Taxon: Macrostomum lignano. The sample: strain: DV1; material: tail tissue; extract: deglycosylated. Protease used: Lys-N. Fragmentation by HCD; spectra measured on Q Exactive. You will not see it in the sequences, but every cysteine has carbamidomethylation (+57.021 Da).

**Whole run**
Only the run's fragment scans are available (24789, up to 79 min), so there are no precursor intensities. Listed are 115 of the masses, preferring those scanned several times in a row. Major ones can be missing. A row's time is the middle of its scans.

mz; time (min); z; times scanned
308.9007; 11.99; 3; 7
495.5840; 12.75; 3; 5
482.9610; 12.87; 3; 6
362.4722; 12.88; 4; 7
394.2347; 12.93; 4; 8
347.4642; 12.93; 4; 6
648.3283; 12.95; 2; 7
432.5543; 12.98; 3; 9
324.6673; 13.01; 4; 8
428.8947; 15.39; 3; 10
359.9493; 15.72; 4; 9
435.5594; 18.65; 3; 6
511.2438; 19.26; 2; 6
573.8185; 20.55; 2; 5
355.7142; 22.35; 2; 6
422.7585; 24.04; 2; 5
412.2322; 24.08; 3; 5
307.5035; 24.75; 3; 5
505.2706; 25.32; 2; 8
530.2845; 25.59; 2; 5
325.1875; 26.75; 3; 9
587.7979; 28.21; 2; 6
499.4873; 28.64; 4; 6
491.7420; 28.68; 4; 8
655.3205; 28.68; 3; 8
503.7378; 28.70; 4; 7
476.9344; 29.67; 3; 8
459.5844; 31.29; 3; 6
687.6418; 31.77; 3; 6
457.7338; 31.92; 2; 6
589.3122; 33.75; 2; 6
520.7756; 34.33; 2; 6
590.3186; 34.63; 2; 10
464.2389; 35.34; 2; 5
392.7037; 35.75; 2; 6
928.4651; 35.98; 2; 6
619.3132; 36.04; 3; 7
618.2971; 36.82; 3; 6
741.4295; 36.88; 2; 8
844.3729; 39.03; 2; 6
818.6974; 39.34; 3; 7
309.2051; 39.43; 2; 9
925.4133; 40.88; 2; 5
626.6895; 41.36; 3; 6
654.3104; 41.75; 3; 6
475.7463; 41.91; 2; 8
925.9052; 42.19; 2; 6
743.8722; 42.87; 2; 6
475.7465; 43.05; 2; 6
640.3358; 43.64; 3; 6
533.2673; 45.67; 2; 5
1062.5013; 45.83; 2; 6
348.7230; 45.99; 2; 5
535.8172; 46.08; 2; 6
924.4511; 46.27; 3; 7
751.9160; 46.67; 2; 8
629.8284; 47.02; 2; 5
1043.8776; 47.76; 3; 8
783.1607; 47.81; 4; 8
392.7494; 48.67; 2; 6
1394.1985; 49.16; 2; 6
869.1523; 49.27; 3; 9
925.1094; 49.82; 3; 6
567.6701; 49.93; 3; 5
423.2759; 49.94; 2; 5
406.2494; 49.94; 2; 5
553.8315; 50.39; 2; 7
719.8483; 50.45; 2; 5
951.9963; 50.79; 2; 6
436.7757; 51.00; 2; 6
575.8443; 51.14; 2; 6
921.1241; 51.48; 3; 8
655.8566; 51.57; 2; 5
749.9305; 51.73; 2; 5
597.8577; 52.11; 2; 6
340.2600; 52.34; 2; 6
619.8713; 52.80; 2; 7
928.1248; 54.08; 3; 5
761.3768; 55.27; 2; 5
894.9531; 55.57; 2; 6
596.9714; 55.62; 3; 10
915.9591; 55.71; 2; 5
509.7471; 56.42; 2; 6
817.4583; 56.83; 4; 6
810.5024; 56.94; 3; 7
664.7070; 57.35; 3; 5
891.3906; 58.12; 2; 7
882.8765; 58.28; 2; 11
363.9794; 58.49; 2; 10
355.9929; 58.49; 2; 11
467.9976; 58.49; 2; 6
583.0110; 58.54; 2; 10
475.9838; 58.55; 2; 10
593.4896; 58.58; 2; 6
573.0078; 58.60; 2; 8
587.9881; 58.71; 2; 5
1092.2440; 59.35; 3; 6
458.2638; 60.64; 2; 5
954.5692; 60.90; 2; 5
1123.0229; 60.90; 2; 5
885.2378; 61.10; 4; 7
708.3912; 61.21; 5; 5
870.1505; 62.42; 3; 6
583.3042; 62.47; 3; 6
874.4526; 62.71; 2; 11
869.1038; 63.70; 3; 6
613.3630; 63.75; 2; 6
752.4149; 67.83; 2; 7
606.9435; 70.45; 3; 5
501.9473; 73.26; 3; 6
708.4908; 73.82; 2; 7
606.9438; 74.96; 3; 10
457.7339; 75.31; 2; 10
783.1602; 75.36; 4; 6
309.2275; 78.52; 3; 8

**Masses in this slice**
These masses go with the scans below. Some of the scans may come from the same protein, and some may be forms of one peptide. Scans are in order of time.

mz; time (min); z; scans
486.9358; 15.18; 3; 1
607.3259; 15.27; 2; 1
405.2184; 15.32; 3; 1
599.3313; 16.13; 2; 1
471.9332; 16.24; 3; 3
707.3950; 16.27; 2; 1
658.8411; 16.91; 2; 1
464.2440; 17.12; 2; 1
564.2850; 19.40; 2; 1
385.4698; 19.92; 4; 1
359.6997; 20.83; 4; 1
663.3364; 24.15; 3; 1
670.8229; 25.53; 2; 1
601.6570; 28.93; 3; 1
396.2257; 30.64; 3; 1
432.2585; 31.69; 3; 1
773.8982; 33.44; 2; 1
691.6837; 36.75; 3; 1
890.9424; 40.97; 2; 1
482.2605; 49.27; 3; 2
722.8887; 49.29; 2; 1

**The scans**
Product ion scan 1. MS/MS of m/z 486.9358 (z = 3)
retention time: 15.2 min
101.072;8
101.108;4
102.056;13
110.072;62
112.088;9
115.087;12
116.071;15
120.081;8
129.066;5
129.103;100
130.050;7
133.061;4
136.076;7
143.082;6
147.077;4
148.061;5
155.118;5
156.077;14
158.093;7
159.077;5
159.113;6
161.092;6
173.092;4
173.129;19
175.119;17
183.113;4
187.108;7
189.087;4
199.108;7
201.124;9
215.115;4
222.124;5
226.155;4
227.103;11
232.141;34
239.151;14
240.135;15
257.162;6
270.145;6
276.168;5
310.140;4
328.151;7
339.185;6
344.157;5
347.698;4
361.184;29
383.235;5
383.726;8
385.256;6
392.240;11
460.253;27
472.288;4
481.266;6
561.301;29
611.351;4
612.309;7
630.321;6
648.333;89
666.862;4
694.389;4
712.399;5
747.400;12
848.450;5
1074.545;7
Sequence: KQKPETVSTVEGR
Confidence in the match: firm, 99%
Source protein: non-specific serine/threonine protein kinase (BOX15_Mlig034205g3, A0A267EX76)
Explained peaks: 101.07 -> immonium Q, 101.11 -> a1, 102.06 -> immonium E, 112.09 -> immonium R-NH3, 158.09 -> y1-NH3, 159.11 -> int(VS-CO), 161.09 -> int(ST-CO), 173.13 -> int(TV-CO), 175.12 -> y1, 183.11 -> int(TV-H2O), 187.11 -> int(VS), 189.09 -> int(ST), 199.11 -> int(PE-CO), 201.12 -> int(TV), 215.12 -> y2-NH3, 226.16 -> int(KP), 227.10 -> int(PE), 232.14 -> y2, 239.15 -> b2-H2O, 240.14 -> b2-NH3, 257.16 -> b2, 310.14 -> int(PET-H2O), 328.15 -> int(PET), 344.16 -> y3-NH3, 347.70 -> b6-H2O 2+, 361.18 -> y3, 385.26 -> b3, 460.25 -> y4, 481.27 -> p-NH3 3+, 561.30 -> y5, 611.35 -> b5, 630.32 -> y6-H2O, 648.33 -> y6, 694.39 -> b6-H2O, 712.40 -> b6, 747.40 -> y7, 848.45 -> y8, 1074.55 -> y10

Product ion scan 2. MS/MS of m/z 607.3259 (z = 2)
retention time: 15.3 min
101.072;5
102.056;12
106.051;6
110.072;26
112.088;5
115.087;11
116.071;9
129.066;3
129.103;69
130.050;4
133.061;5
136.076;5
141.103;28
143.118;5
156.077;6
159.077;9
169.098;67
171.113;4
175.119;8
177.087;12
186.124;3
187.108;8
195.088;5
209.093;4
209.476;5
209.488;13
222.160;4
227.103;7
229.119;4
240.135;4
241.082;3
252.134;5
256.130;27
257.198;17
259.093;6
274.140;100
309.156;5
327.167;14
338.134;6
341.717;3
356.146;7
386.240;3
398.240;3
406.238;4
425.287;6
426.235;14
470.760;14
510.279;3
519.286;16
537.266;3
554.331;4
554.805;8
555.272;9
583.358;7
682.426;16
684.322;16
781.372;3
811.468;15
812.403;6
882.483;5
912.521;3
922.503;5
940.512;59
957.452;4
Sequence: KKPASAVEEPAS
Confidence in the match: firm, 99%
Source protein: a variant or close relative of non-specific serine/threonine protein kinase (BOX15_Mlig034205g3, A0A267EX76)
Explained peaks: 102.06 -> immonium E, 106.05 -> y1, 141.10 -> int(PA-CO), 143.12 -> int(AV-CO), 159.08 -> y2-H2O, 169.10 -> int(PA), 171.11 -> int(AV), 177.09 -> y2, 209.09 -> int(EP-H2O), 227.10 -> int(EP), 229.12 -> int(VE), 241.08 -> int(EE-H2O), 256.13 -> y3-H2O, 257.20 -> b2, 259.09 -> int(EE), 274.14 -> y3, 327.17 -> int(PASA), 338.13 -> int(EEP-H2O), 341.72 -> b7 2+, 356.15 -> int(EEP), 406.24 -> b8 2+, 425.29 -> b4, 426.24 -> int(PASAV), 470.76 -> b9 2+, 510.28 -> b10-H2O 2+, 519.29 -> b10 2+, 554.81 -> b11 2+, 583.36 -> b6, 682.43 -> b7, 684.32 -> y7-H2O, 811.47 -> b8, 912.52 -> a9, 922.50 -> b9-H2O, 940.51 -> b9, 957.45 -> y10

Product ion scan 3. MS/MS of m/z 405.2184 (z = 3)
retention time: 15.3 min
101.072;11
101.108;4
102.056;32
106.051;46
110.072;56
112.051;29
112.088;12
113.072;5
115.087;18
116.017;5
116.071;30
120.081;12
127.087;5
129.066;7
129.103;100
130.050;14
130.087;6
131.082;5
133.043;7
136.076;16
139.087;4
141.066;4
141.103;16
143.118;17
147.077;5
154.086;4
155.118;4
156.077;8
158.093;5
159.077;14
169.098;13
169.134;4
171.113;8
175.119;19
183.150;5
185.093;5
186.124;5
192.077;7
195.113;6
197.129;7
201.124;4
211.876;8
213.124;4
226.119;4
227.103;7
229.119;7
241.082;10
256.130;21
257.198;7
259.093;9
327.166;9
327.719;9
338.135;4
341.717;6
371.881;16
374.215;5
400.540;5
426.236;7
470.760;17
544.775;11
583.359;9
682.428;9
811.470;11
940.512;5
The same neutral mass as scan 2, in a different charge state and at about the same time. The peaks in common include scan 2's b2, b6, b7, b7 2+, b8, b9, b9 2+ and y1.
Sequence: KKPASAVEEPAS
Confidence in the match: firm, 99%
Source protein: a variant or close relative of non-specific serine/threonine protein kinase (BOX15_Mlig034205g3, A0A267EX76)
Explained peaks: 101.11 -> a1, 102.06 -> immonium E, 106.05 -> y1, 129.10 -> b2 2+, 159.08 -> y2-H2O, 256.13 -> y3-H2O, 257.20 -> b2, 327.17 -> int(PASA), 341.72 -> b7 2+, 426.24 -> int(PASAV), 470.76 -> b9 2+, 583.36 -> b6, 682.43 -> b7, 811.47 -> b8, 940.51 -> b9

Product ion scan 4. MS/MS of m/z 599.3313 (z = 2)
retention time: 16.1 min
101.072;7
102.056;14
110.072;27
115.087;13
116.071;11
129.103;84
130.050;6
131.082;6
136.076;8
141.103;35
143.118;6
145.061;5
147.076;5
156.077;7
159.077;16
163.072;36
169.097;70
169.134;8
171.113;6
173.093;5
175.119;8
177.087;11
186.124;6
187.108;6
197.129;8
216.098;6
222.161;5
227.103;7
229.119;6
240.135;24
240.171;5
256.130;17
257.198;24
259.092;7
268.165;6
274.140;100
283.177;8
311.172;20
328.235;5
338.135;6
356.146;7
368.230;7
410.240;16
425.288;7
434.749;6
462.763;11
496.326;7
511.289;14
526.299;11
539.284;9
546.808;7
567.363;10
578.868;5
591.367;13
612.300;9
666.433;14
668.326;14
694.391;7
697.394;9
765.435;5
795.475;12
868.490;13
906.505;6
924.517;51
Sequence: KKPAAAVEEPAS
Confidence in the match: firm, 99%
Source protein: non-specific serine/threonine protein kinase (BOX15_Mlig034205g3, A0A267EX76)
Explained peaks: 102.06 -> immonium E, 159.08 -> y2-H2O, 177.09 -> y2, 240.14 -> int(PAA), 240.17 -> b2-NH3, 256.13 -> y3-H2O, 257.20 -> b2, 274.14 -> y3, 311.17 -> int(PAAA), 338.14 -> int(EEP-H2O), 356.15 -> int(EEP), 368.23 -> int(KPAA), 410.24 -> int(PAAAV), 425.29 -> b4, 462.76 -> b9 2+, 496.33 -> b5, 511.29 -> b10 2+, 539.28 -> int(PAAAVE), 546.81 -> b11 2+, 567.36 -> b6, 666.43 -> b7, 795.48 -> b8, 906.51 -> b9-H2O, 924.52 -> b9

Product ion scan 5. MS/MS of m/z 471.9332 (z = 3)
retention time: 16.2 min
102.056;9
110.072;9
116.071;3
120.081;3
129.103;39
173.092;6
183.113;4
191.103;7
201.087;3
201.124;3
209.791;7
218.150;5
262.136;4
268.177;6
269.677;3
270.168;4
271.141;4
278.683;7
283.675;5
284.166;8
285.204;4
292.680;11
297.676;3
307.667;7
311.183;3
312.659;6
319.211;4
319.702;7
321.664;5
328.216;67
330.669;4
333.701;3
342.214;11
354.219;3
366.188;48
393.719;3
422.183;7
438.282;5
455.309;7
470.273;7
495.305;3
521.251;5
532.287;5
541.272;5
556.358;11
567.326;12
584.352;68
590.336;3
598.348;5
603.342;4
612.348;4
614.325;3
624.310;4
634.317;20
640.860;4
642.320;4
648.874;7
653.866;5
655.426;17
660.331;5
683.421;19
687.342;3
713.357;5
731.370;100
Sequence: KRVAEVPGRETTA
Confidence in the match: firm, 99%
Source protein: a variant or close relative of non-specific serine/threonine protein kinase (BOX15_Mlig034205g3, A0A267EX76)
Explained peaks: 102.06 -> immonium E, 173.09 -> y2-H2O, 191.10 -> y2, 201.09 -> int(AE), 268.18 -> b2-NH3, 283.68 -> b5-H2O 2+, 284.17 -> b5-NH3 2+, 285.20 -> b2, 292.68 -> b5 2+, 311.18 -> int(PGR), 333.70 -> b6-NH3 2+, 342.21 -> b6 2+, 366.19 -> y7 2+, 438.28 -> b4-NH3, 455.31 -> b4, 541.27 -> int(PGRET), 556.36 -> a5, 567.33 -> b5-NH3, 584.35 -> b5, 603.34 -> b11-H2O 2+, 612.35 -> b11 2+, 634.32 -> y6, 642.32 -> int(PGRETT), 653.87 -> b12-H2O 2+, 655.43 -> a6, 683.42 -> b6, 713.36 -> y7-H2O, 731.37 -> y7

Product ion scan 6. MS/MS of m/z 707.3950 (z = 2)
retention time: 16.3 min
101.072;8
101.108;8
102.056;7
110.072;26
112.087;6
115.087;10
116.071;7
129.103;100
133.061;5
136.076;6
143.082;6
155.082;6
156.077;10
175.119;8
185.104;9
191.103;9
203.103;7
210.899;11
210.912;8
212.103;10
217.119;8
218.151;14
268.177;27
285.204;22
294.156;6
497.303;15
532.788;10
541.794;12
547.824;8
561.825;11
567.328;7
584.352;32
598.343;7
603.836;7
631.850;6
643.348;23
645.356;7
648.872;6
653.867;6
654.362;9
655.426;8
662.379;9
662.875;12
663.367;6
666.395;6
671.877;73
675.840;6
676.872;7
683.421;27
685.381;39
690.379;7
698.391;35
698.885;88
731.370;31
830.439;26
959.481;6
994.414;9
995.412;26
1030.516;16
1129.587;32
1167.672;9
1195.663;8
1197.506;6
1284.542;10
Same neutral mass as scan 5, in a different charge state and at about the same time. Shared peaks include that scan's b2, b5, b6, y2 and y7.
Sequence: KRVAEVPGRETTA
Confidence in the match: firm, 99%
Source protein: a variant or close relative of non-specific serine/threonine protein kinase (BOX15_Mlig034205g3, A0A267EX76)
Explained peaks: 101.11 -> a1, 102.06 -> immonium E, 112.09 -> immonium R-NH3, 155.08 -> int(PG), 191.10 -> y2, 203.10 -> int(TT), 268.18 -> b2-NH3, 285.20 -> b2, 497.30 -> b9 2+, 561.83 -> b10 2+, 567.33 -> b5-NH3, 584.35 -> b5, 603.84 -> b11-NH3 2+, 643.35 -> y12 2+, 653.87 -> b12-H2O 2+, 654.36 -> b12-NH3 2+, 655.43 -> a6, 662.88 -> b12 2+, 666.40 -> b6-NH3, 683.42 -> b6, 698.39 -> p-H2O 2+, 698.89 -> p-NH3 2+, 731.37 -> y7, 830.44 -> y8, 959.48 -> y9, 1030.52 -> y10, 1129.59 -> y11

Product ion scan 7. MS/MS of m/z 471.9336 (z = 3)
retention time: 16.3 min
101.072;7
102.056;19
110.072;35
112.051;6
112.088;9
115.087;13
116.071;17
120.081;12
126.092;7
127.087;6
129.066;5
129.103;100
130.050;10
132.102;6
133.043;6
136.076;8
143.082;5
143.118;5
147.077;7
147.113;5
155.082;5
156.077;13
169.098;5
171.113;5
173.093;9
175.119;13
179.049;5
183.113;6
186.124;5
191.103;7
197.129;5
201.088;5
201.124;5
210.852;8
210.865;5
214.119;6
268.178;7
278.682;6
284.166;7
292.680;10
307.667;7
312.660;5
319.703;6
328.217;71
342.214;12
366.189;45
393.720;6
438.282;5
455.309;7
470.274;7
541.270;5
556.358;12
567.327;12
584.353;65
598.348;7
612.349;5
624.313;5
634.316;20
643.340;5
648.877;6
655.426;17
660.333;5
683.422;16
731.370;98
Same precursor as scan 5 and at about the same time. Shared peaks include that scan's b5 2+, b6, b6 2+, b11 2+, y2, y6, y7 and y7 2+.
Sequence: KRVAEVPGRETTA
Confidence in the match: firm, 99%
Source protein: a variant or close relative of non-specific serine/threonine protein kinase (BOX15_Mlig034205g3, A0A267EX76)
Explained peaks: 102.06 -> immonium E, 112.09 -> immonium R-NH3, 173.09 -> y2-H2O, 191.10 -> y2, 268.18 -> b2-NH3, 284.17 -> b5-NH3 2+, 292.68 -> b5 2+, 342.21 -> b6 2+, 366.19 -> y7 2+, 438.28 -> b4-NH3, 455.31 -> b4, 556.36 -> a5, 567.33 -> b5-NH3, 584.35 -> b5, 612.35 -> b11 2+, 634.32 -> y6, 655.43 -> a6, 683.42 -> b6, 731.37 -> y7

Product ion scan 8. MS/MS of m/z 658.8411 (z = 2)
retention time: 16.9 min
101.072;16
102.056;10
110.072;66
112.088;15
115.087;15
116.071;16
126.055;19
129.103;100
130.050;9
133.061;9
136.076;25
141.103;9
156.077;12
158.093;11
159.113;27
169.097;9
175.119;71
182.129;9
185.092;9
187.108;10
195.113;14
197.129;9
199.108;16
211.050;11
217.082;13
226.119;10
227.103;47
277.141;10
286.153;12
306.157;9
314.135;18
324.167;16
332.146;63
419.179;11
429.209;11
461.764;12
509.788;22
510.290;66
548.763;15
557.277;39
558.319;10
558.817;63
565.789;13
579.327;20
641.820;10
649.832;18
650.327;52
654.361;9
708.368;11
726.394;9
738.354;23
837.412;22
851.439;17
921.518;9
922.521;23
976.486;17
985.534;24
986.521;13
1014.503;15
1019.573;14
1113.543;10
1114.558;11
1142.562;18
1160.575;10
Sequence: KKEAALQESPES
Confidence in the match: tentative, 60%
Alternative assignments: something else (tentative, 40%)
Source protein: non-specific serine/threonine protein kinase (BOX15_Mlig034205g3, A0A267EX76), if the peptide is right
Explained peaks: 101.07 -> immonium Q, 102.06 -> immonium E, 217.08 -> y2-H2O, 314.14 -> y3-H2O, 332.15 -> y3, 419.18 -> y4, 649.83 -> p-H2O 2+, 650.33 -> p-NH3 2+, 985.53 -> b9

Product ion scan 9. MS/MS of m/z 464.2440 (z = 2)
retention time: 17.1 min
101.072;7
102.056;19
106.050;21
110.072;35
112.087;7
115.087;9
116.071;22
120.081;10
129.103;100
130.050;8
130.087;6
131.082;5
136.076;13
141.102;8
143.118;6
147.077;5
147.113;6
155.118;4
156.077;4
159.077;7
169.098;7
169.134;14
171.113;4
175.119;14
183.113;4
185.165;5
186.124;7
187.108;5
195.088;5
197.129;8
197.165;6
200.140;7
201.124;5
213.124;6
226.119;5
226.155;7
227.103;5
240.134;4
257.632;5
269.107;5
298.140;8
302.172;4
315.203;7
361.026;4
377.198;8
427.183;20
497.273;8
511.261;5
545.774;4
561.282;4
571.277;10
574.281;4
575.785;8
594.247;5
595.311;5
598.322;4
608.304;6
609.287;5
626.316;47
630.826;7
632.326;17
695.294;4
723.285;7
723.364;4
Sequence: KAPAEEPVS
Confidence in the match: firm, 99%
Source protein: non-specific serine/threonine protein kinase (BOX15_Mlig034205g3, A0A267EX76)
Explained peaks: 102.06 -> immonium E, 106.05 -> y1, 183.11 -> b2-NH3, 187.11 -> y2-H2O, 200.14 -> b2, 240.13 -> b5-H2O 2+, 302.17 -> y3, 497.27 -> b5, 598.32 -> a6, 608.30 -> b6-H2O, 609.29 -> b6-NH3, 626.32 -> b6, 723.36 -> b7

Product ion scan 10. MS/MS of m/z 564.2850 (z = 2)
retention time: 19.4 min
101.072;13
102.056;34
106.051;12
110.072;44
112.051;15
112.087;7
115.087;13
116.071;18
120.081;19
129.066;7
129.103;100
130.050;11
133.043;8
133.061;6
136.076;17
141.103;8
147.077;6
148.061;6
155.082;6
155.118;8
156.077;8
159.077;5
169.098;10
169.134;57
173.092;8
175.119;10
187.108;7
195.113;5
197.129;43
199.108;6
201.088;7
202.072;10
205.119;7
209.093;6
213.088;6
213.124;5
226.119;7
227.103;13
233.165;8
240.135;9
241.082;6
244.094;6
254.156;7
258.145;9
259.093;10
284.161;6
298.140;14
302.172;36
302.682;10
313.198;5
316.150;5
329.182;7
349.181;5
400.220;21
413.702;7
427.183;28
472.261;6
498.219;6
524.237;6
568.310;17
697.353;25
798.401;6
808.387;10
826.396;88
Sequence: KEAAPAEEPVS
Confidence in the match: firm, 99%
Source protein: non-specific serine/threonine protein kinase (BOX15_Mlig034205g3, A0A267EX76)
Explained peaks: 102.06 -> immonium E, 106.05 -> y1, 187.11 -> y2-H2O, 205.12 -> y2, 240.14 -> b2-H2O, 258.15 -> b2, 284.16 -> y3-H2O, 298.14 -> int(PAE), 302.17 -> y3, 329.18 -> b3, 349.18 -> b7 2+, 400.22 -> b4, 413.70 -> b8 2+, 427.18 -> int(PAEE), 524.24 -> int(PAEEP), 568.31 -> b6, 697.35 -> b7, 798.40 -> a8, 808.39 -> b8-H2O, 826.40 -> b8

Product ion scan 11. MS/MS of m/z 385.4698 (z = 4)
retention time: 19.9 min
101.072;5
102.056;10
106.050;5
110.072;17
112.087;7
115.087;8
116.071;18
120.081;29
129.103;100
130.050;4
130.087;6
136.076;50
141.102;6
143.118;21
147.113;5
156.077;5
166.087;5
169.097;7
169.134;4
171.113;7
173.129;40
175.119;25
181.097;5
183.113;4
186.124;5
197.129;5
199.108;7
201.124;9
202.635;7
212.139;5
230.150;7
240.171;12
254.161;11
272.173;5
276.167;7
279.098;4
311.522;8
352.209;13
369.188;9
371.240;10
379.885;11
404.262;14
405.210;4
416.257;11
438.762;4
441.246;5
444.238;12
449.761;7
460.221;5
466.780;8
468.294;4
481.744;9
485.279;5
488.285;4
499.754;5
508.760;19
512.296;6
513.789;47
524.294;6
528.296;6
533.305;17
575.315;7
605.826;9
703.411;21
Sequence: KSLYDTKGIETRK
Confidence in the match: firm, 99%
Source protein: non-specific serine/threonine protein kinase (BOX15_Mlig034205g3, A0A267EX76)
Explained peaks: 102.06 -> immonium E, 112.09 -> immonium R-NH3, 129.10 -> y1-H2O, 130.09 -> y1-NH3, 136.08 -> immonium Y, 147.11 -> y1, 199.11 -> b2-NH3, 202.64 -> y3 2+, 311.52 -> y8 3+, 352.21 -> y6 2+, 404.26 -> y3, 416.26 -> y7 2+, 466.78 -> y8 2+, 524.29 -> y9 2+, 533.31 -> y4, 605.83 -> y10 2+, 703.41 -> y6

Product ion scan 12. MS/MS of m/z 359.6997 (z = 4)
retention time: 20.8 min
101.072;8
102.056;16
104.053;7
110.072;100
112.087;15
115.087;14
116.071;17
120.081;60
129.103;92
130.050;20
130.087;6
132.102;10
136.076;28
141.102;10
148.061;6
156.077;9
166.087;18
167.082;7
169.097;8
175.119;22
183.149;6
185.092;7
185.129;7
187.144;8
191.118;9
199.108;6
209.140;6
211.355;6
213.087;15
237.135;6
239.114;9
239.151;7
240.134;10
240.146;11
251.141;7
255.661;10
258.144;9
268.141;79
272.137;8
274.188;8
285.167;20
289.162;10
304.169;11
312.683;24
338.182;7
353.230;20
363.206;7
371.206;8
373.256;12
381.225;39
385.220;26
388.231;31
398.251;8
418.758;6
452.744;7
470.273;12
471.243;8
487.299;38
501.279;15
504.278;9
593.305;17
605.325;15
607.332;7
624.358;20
Sequence: QRLPDTTHVVRN
Confidence in the match: firm, 99%
Source protein: non-specific serine/threonine protein kinase (BOX15_Mlig034205g3, A0A267EX76)
Explained peaks: 101.07 -> a1, 110.07 -> immonium H, 112.09 -> immonium R-NH3, 185.09 -> int(PD-CO), 191.12 -> b3-NH3 2+, 209.14 -> int(HV-CO), 213.09 -> int(PD), 237.14 -> int(HV), 239.11 -> int(TH), 239.15 -> b4-H2O 2+, 268.14 -> b2-NH3, 272.14 -> y2-NH3, 285.17 -> b2, 289.16 -> y2, 304.17 -> y5-NH3 2+, 312.68 -> y5 2+, 338.18 -> int(THV), 363.21 -> y6 2+, 371.21 -> y3-NH3, 381.23 -> b3-NH3, 388.23 -> y3, 398.25 -> b3, 470.27 -> y4-NH3, 471.24 -> y8 2+, 487.30 -> y4, 593.31 -> b5-NH3, 607.33 -> y5-NH3, 624.36 -> y5

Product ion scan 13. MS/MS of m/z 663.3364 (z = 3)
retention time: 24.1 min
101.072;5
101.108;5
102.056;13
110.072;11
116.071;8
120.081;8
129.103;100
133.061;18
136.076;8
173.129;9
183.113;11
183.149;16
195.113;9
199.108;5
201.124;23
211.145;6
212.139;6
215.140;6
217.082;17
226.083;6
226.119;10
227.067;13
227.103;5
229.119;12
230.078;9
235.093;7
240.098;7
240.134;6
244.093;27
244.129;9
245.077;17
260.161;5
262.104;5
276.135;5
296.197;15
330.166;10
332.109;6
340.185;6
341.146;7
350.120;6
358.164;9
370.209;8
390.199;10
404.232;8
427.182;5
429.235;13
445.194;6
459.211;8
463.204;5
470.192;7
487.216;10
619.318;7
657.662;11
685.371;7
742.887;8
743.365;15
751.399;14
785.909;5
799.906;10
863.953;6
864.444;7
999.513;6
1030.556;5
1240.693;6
Sequence: KDNEPIETSSRVEIKEN
Confidence in the match: good, 90%
Source protein: non-specific serine/threonine protein kinase (BOX15_Mlig034205g3, A0A267EX76)
Explained peaks: 101.11 -> a1, 102.06 -> immonium E, 133.06 -> y1, 226.12 -> b2-H2O, 227.10 -> b2-NH3, 244.09 -> y2-H2O, 244.13 -> b2, 245.08 -> y2-NH3, 262.10 -> y2, 340.19 -> int(EPI), 341.15 -> b3-NH3, 390.20 -> y3, 470.19 -> b4-NH3, 487.22 -> b4, 657.66 -> p-NH3 3+, 742.89 -> y13-NH3 2+, 743.37 -> b13 2+, 751.40 -> y13 2+, 799.91 -> b14 2+, 863.95 -> b15 2+

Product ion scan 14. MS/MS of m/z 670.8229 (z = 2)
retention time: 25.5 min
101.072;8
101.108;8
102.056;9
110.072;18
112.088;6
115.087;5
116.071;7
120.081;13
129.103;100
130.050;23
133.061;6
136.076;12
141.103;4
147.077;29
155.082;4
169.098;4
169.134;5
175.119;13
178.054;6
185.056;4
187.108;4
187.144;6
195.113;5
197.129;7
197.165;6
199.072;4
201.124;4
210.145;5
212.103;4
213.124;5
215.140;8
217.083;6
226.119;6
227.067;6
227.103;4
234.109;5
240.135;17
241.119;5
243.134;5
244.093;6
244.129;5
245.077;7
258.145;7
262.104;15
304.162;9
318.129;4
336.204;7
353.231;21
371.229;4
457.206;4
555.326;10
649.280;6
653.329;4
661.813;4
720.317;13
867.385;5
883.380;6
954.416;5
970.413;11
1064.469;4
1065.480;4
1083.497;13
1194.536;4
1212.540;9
Sequence: KDSFKETLEDQ at M+1
Confidence in the match: fair, 70%
Alternative assignments: something else (speculative, 30%)
Source protein: non-specific serine/threonine protein kinase (BOX15_Mlig034205g3, A0A267EX76), if the peptide is right
Explained peaks: 101.07 -> immonium Q, 101.11 -> a1, 102.06 -> immonium E, 120.08 -> immonium F, 130.05 -> y1-NH3, 147.08 -> y1, 226.12 -> b2-H2O, 227.10 -> b2-NH3, 244.09 -> y2-H2O, 244.13 -> b2, 245.08 -> y2-NH3, 262.10 -> y2, 661.81 -> p-NH3 2+, 1194.54 -> y10-NH3

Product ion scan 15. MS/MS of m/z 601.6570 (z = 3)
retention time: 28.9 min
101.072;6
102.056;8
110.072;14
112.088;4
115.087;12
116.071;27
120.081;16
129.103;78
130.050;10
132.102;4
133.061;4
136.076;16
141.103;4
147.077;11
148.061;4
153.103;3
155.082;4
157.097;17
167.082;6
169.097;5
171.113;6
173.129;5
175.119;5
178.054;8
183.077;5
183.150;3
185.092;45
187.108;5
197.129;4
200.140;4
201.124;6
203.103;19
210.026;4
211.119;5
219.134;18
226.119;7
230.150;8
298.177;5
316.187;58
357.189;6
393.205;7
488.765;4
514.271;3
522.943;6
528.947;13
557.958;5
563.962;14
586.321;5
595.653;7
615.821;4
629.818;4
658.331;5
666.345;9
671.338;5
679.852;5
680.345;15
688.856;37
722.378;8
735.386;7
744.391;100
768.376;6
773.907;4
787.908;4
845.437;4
Sequence: [Acetyl]-SARGGGTRPQFTTKPSI
Confidence in the match: firm, 99%
Source protein: non-specific serine/threonine protein kinase (BOX15_Mlig034205g3, A0A267EX76)
Explained peaks: 101.07 -> immonium Q, 102.06 -> a1, 112.09 -> immonium R-NH3, 120.08 -> immonium F, 130.05 -> b1, 132.10 -> y1, 183.08 -> b2-H2O, 201.12 -> y2-H2O, 219.13 -> y2, 298.18 -> y3-H2O, 316.19 -> y3, 357.19 -> b3, 393.21 -> b8 2+, 595.65 -> p-H2O 3+, 629.82 -> b12 2+, 671.34 -> b13-H2O 2+, 680.35 -> b13 2+, 735.39 -> b14-H2O 2+, 744.39 -> b14 2+, 768.38 -> b8-NH3

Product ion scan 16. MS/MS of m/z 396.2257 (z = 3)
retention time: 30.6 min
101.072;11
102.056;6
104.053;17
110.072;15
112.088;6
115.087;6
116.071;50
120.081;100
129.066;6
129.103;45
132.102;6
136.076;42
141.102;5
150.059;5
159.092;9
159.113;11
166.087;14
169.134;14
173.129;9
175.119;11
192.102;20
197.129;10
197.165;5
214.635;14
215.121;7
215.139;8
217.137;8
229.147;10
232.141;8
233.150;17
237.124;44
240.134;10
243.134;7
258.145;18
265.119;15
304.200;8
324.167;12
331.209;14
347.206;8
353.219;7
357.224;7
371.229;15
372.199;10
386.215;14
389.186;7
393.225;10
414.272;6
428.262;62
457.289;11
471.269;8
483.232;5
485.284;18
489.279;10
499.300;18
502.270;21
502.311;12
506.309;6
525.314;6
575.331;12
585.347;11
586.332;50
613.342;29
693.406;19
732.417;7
Sequence: KELMVSLRNP
Confidence in the match: firm, 99%
Source protein: non-specific serine/threonine protein kinase (BOX15_Mlig034205g3, A0A267EX76)
Explained peaks: 102.06 -> immonium E, 104.05 -> immonium M, 112.09 -> immonium R-NH3, 116.07 -> y1, 240.13 -> b2-H2O, 258.15 -> b2, 353.22 -> b3-H2O, 357.22 -> int(SLR), 371.23 -> b3, 386.22 -> y3, 471.27 -> int(SLRN), 499.30 -> y4, 502.27 -> b4, 586.33 -> y5

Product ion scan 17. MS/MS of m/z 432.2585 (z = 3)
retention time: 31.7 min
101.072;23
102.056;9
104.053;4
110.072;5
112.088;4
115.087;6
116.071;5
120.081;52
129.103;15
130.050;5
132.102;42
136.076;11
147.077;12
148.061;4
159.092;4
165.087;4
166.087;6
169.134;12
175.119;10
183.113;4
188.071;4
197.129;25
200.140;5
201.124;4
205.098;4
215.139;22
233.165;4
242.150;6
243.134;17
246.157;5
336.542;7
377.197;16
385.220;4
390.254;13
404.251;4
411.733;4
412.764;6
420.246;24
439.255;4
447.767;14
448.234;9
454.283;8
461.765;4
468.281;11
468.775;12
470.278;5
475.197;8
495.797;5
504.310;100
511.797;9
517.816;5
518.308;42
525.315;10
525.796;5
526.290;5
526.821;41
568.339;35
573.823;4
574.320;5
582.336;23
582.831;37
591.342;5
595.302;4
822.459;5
Sequence: IDRQGLRPVQL
Confidence in the match: firm, 99%
Source protein: non-specific serine/threonine protein kinase (BOX15_Mlig034205g3, A0A267EX76)
Explained peaks: 101.07 -> immonium Q, 112.09 -> immonium R-NH3, 132.10 -> y1, 201.12 -> a2, 242.15 -> y2-H2O, 243.13 -> y2-NH3, 385.22 -> b3, 411.73 -> b7-NH3 2+, 420.25 -> b7 2+, 439.26 -> y4-NH3, 468.78 -> b8 2+, 518.31 -> b9 2+, 525.32 -> y9-NH3 2+, 573.82 -> b10-NH3 2+, 574.32 -> b10-NH3 2+ 13C, 582.34 -> b10 2+, 582.83 -> y10-NH3 2+, 591.34 -> y10 2+, 822.46 -> b7-NH3

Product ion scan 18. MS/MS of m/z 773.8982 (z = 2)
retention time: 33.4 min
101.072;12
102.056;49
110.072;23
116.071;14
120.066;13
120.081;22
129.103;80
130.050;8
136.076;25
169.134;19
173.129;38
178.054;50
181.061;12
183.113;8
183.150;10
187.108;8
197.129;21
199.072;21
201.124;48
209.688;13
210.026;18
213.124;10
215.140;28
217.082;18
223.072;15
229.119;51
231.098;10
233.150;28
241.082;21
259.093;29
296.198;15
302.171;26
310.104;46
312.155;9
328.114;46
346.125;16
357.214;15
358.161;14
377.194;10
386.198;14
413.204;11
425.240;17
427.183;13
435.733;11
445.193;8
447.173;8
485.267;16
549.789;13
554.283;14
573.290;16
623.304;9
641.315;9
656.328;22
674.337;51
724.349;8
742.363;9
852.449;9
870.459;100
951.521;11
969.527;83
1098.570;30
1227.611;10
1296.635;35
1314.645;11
Sequence: KVESETPVVEESLT
Confidence in the match: firm, 99%
Source protein: non-specific serine/threonine protein kinase (BOX15_Mlig034205g3, A0A267EX76)
Explained peaks: 102.06 -> y1-H2O, 120.07 -> y1, 169.13 -> int(PV-CO), 173.13 -> int(SL-CO), 183.11 -> int(SL-H2O), 197.13 -> int(PV), 199.07 -> int(ES-H2O), 201.12 -> int(SL), 215.14 -> y2-H2O, 217.08 -> int(ES), 229.12 -> int(VE), 231.10 -> int(ET), 233.15 -> y2, 241.08 -> int(EE-H2O), 259.09 -> int(EE), 296.20 -> int(PVV), 302.17 -> y3-H2O, 328.11 -> int(ESE-H2O), 346.13 -> int(ESE), 357.21 -> b3, 358.16 -> int(VEE), 377.19 -> b7-H2O 2+, 386.20 -> b7 2+, 425.24 -> int(PVVE), 435.73 -> b8 2+, 445.19 -> int(VESE), 447.17 -> int(ESET), 485.27 -> b9 2+, 549.79 -> b10 2+, 554.28 -> int(PVVEE), 573.29 -> b5, 641.32 -> int(PVVEES), 656.33 -> b6-H2O, 674.34 -> b6, 852.45 -> b8-H2O, 870.46 -> b8, 951.52 -> b9-H2O, 969.53 -> b9, 1098.57 -> b10, 1227.61 -> b11, 1296.64 -> b12-H2O, 1314.65 -> b12

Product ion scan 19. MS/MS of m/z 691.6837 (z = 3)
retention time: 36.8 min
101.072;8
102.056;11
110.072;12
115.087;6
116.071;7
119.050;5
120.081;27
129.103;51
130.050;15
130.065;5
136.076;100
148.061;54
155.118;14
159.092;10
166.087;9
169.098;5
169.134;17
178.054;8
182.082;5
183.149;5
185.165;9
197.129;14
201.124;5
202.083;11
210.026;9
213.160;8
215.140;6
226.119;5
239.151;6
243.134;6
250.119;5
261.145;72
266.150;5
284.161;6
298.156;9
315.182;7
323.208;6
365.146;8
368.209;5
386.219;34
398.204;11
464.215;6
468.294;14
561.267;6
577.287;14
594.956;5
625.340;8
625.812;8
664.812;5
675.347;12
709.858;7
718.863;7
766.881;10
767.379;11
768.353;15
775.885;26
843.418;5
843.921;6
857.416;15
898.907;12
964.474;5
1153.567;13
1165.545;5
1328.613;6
Sequence: KWAPPKSDGGEPVSNYVLE
Confidence in the match: firm, 99%
Source protein: a variant or close relative of non-specific serine/threonine protein kinase (BOX15_Mlig034205g3, A0A267EX76)
Explained peaks: 102.06 -> immonium E, 130.05 -> y1-H2O, 136.08 -> immonium Y, 148.06 -> y1, 159.09 -> immonium W, 169.10 -> int(AP), 169.13 -> int(PV-CO), 185.17 -> int(VL-CO), 197.13 -> int(PV), 202.08 -> int(SN), 213.16 -> int(VL), 243.13 -> y2-H2O, 261.15 -> y2, 266.15 -> int(APP), 284.16 -> int(PVS), 298.16 -> b2-NH3, 315.18 -> b2, 323.21 -> int(PPK), 365.15 -> int(SNY), 368.21 -> b3-H2O, 386.22 -> b3, 398.20 -> int(PVSN), 464.22 -> int(VSNY), 561.27 -> int(PVSNY), 577.29 -> b11 2+, 625.81 -> b12 2+, 675.35 -> b13 2+, 709.86 -> b14-H2O 2+, 718.86 -> b14 2+, 766.88 -> b15-H2O 2+, 767.38 -> b15-NH3 2+, 775.89 -> b15 2+, 857.42 -> b16 2+, 1153.57 -> b11

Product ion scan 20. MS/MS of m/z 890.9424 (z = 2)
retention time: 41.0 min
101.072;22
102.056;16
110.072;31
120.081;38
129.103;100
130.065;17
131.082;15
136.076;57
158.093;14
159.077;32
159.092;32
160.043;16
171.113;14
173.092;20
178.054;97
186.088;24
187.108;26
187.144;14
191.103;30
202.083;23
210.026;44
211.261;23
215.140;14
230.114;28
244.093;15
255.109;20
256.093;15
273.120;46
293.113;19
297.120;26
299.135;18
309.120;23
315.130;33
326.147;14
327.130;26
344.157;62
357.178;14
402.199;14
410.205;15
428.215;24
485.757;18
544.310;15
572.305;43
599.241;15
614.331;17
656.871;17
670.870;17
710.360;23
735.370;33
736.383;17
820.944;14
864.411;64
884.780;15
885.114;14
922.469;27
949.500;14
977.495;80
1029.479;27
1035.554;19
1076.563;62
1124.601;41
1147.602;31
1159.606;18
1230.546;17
Sequence: KSDAGLYEIVASNANGTA
Confidence in the match: firm, 99%
Source protein: a variant or close relative of non-specific serine/threonine protein kinase (BOX15_Mlig034205g3, A0A267EX76)
Explained peaks: 102.06 -> immonium E, 136.08 -> immonium Y, 173.09 -> y2-H2O, 191.10 -> y2, 230.11 -> y3-H2O, 244.09 -> int(DAG), 255.11 -> int(ASN-H2O), 273.12 -> int(ASN), 344.16 -> y4-H2O, 357.18 -> int(DAGL), 402.20 -> b4, 544.31 -> a6, 572.31 -> b6, 710.36 -> b14 2+, 735.37 -> b7, 864.41 -> b8, 949.50 -> a9, 977.50 -> b9, 1029.48 -> y11-NH3, 1076.56 -> b10, 1147.60 -> b11

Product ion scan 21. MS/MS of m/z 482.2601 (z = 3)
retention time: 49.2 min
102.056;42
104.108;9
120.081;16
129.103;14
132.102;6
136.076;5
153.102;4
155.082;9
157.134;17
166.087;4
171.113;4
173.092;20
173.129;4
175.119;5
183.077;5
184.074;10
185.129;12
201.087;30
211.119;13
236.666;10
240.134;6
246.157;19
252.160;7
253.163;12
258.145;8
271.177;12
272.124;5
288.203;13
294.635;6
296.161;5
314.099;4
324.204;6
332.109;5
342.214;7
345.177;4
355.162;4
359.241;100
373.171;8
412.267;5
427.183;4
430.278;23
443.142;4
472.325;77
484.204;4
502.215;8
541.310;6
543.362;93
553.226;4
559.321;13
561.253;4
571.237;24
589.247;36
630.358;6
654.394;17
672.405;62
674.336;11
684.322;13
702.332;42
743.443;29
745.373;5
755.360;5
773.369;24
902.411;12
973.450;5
Sequence: KEDESLAEALARL
Confidence in the match: firm, 99%
Source protein: non-specific serine/threonine protein kinase (BOX15_Mlig034205g3, A0A267EX76)
Explained peaks: 102.06 -> immonium E, 132.10 -> y1, 157.13 -> int(LA-CO), 173.09 -> int(AE-CO), 183.08 -> int(AE-H2O), 185.13 -> int(LA), 201.09 -> int(AE), 236.67 -> y4 2+, 240.13 -> b2-H2O, 258.15 -> b2, 271.18 -> y2-NH3, 272.12 -> int(AEA), 288.20 -> y2, 314.10 -> int(DES-H2O), 332.11 -> int(DES), 342.21 -> y3-NH3, 345.18 -> a3, 355.16 -> b3-H2O, 359.24 -> y3, 373.17 -> b3, 412.27 -> int(ALAR), 472.33 -> y4, 484.20 -> b4-H2O, 502.22 -> b4, 543.36 -> y5, 561.25 -> a5, 571.24 -> b5-H2O, 589.25 -> b5, 654.39 -> y6-H2O, 672.41 -> y6, 674.34 -> a6, 684.32 -> b6-H2O, 702.33 -> b6, 743.44 -> y7, 745.37 -> a7, 755.36 -> b7-H2O, 773.37 -> b7, 902.41 -> b8, 973.45 -> b9

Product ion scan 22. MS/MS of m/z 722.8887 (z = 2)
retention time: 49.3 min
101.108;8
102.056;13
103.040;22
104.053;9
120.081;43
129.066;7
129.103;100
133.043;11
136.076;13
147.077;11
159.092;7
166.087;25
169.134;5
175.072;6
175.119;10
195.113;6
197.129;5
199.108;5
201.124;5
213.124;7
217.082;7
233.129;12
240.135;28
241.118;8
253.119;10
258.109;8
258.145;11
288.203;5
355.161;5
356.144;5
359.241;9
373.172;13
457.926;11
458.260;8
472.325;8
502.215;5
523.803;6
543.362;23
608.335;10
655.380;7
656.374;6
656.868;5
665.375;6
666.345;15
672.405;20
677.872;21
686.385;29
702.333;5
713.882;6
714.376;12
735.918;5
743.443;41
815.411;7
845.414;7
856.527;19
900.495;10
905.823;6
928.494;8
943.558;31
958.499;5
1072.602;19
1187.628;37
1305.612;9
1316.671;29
Same neutral mass as scan 21, at another charge and at about the same time. Recurring here: scan 21's b4, b6, y2, y3, y4, y5, y6 and y7.
Sequence: KEDESLAEALARL
Confidence in the match: firm, 99%
Source protein: non-specific serine/threonine protein kinase (BOX15_Mlig034205g3, A0A267EX76)
Explained peaks: 101.11 -> a1, 102.06 -> immonium E, 201.12 -> int(SL), 217.08 -> int(ES), 240.14 -> b2-H2O, 241.12 -> b2-NH3, 258.15 -> b2, 288.20 -> y2, 355.16 -> b3-H2O, 356.14 -> b3-NH3, 359.24 -> y3, 373.17 -> b3, 472.33 -> y4, 502.22 -> b4, 543.36 -> y5, 655.38 -> y6-NH3, 672.41 -> y6, 702.33 -> b6, 713.88 -> p-H2O 2+, 714.38 -> p-NH3 2+, 743.44 -> y7, 856.53 -> y8, 943.56 -> y9, 1072.60 -> y10, 1187.63 -> y11, 1316.67 -> y12

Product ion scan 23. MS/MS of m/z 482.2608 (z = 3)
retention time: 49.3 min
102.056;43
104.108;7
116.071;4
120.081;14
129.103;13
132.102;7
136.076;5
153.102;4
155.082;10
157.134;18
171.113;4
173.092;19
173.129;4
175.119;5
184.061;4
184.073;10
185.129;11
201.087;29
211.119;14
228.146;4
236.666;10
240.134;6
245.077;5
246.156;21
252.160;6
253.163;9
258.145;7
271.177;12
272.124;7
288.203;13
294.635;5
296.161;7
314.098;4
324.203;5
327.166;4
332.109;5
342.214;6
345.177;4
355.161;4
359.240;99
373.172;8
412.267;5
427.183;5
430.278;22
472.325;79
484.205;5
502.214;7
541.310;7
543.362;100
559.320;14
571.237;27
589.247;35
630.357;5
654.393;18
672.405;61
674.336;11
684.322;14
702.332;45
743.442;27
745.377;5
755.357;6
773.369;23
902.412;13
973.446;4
Same precursor as scan 21 and at about the same time. Recurring here: scan 21's y1, y2, y3, y4, y4 2+, y5, y6 and y7.
Sequence: KEDESLAEALARL
Confidence in the match: firm, 99%
Source protein: non-specific serine/threonine protein kinase (BOX15_Mlig034205g3, A0A267EX76)
Explained peaks: 102.06 -> immonium E, 132.10 -> y1, 157.13 -> int(LA-CO), 173.09 -> int(AE-CO), 185.13 -> int(LA), 201.09 -> int(AE), 228.15 -> int(AR), 236.67 -> y4 2+, 240.13 -> b2-H2O, 245.08 -> int(ED), 258.15 -> b2, 271.18 -> y2-NH3, 272.12 -> int(AEA), 288.20 -> y2, 314.10 -> int(DES-H2O), 332.11 -> int(DES), 342.21 -> y3-NH3, 345.18 -> a3, 355.16 -> b3-H2O, 359.24 -> y3, 373.17 -> b3, 412.27 -> int(ALAR), 472.33 -> y4, 484.21 -> b4-H2O, 502.21 -> b4, 543.36 -> y5, 571.24 -> b5-H2O, 589.25 -> b5, 654.39 -> y6-H2O, 672.41 -> y6, 674.34 -> a6, 684.32 -> b6-H2O, 702.33 -> b6, 743.44 -> y7, 745.38 -> a7, 755.36 -> b7-H2O, 773.37 -> b7, 902.41 -> b8, 973.45 -> b9

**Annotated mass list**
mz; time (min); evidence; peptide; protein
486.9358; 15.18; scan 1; KQKPETVSTVEGR; non-specific serine/threonine protein kinase (A0A267EX76)
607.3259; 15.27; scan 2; KKPASAVEEPAS; a variant or close relative of non-specific serine/threonine protein kinase (A0A267EX76)
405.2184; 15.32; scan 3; KKPASAVEEPAS; a variant or close relative of non-specific serine/threonine protein kinase (A0A267EX76)
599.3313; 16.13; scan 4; KKPAAAVEEPAS; non-specific serine/threonine protein kinase (A0A267EX76)
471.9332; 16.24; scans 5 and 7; KRVAEVPGRETTA; a variant or close relative of non-specific serine/threonine protein kinase (A0A267EX76)
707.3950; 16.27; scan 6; KRVAEVPGRETTA; a variant or close relative of non-specific serine/threonine protein kinase (A0A267EX76)
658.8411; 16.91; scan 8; KKEAALQESPES (uncertain); non-specific serine/threonine protein kinase (A0A267EX76), if the peptide is right
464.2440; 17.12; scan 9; KAPAEEPVS; non-specific serine/threonine protein kinase (A0A267EX76)
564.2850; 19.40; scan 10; KEAAPAEEPVS; non-specific serine/threonine protein kinase (A0A267EX76)
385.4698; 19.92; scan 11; KSLYDTKGIETRK; non-specific serine/threonine protein kinase (A0A267EX76)
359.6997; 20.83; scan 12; QRLPDTTHVVRN; non-specific serine/threonine protein kinase (A0A267EX76)
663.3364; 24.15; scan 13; KDNEPIETSSRVEIKEN; non-specific serine/threonine protein kinase (A0A267EX76)
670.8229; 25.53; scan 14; KDSFKETLEDQ at M+1 (uncertain); non-specific serine/threonine protein kinase (A0A267EX76), if the peptide is right
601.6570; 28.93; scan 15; [Acetyl]-SARGGGTRPQFTTKPSI; non-specific serine/threonine protein kinase (A0A267EX76)
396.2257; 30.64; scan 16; KELMVSLRNP; non-specific serine/threonine protein kinase (A0A267EX76)
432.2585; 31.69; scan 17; IDRQGLRPVQL; non-specific serine/threonine protein kinase (A0A267EX76)
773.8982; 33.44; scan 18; KVESETPVVEESLT; non-specific serine/threonine protein kinase (A0A267EX76)
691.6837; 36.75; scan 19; KWAPPKSDGGEPVSNYVLE; a variant or close relative of non-specific serine/threonine protein kinase (A0A267EX76)
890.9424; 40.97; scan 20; KSDAGLYEIVASNANGTA; a variant or close relative of non-specific serine/threonine protein kinase (A0A267EX76)
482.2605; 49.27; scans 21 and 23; KEDESLAEALARL; non-specific serine/threonine protein kinase (A0A267EX76)
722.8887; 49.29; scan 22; KEDESLAEALARL; non-specific serine/threonine protein kinase (A0A267EX76)

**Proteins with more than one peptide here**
- Scans 1, 2, 3, 4, 5, 6, 7, 9, 10, 11, 12, 13, 15, 16, 17, 18, 19, 20, 21, 22 and 23: 16 peptides of non-specific serine/threonine protein kinase (BOX15_Mlig034205g3, A0A267EX76) or of its close relatives. Scans 8 and 14 may belong here too.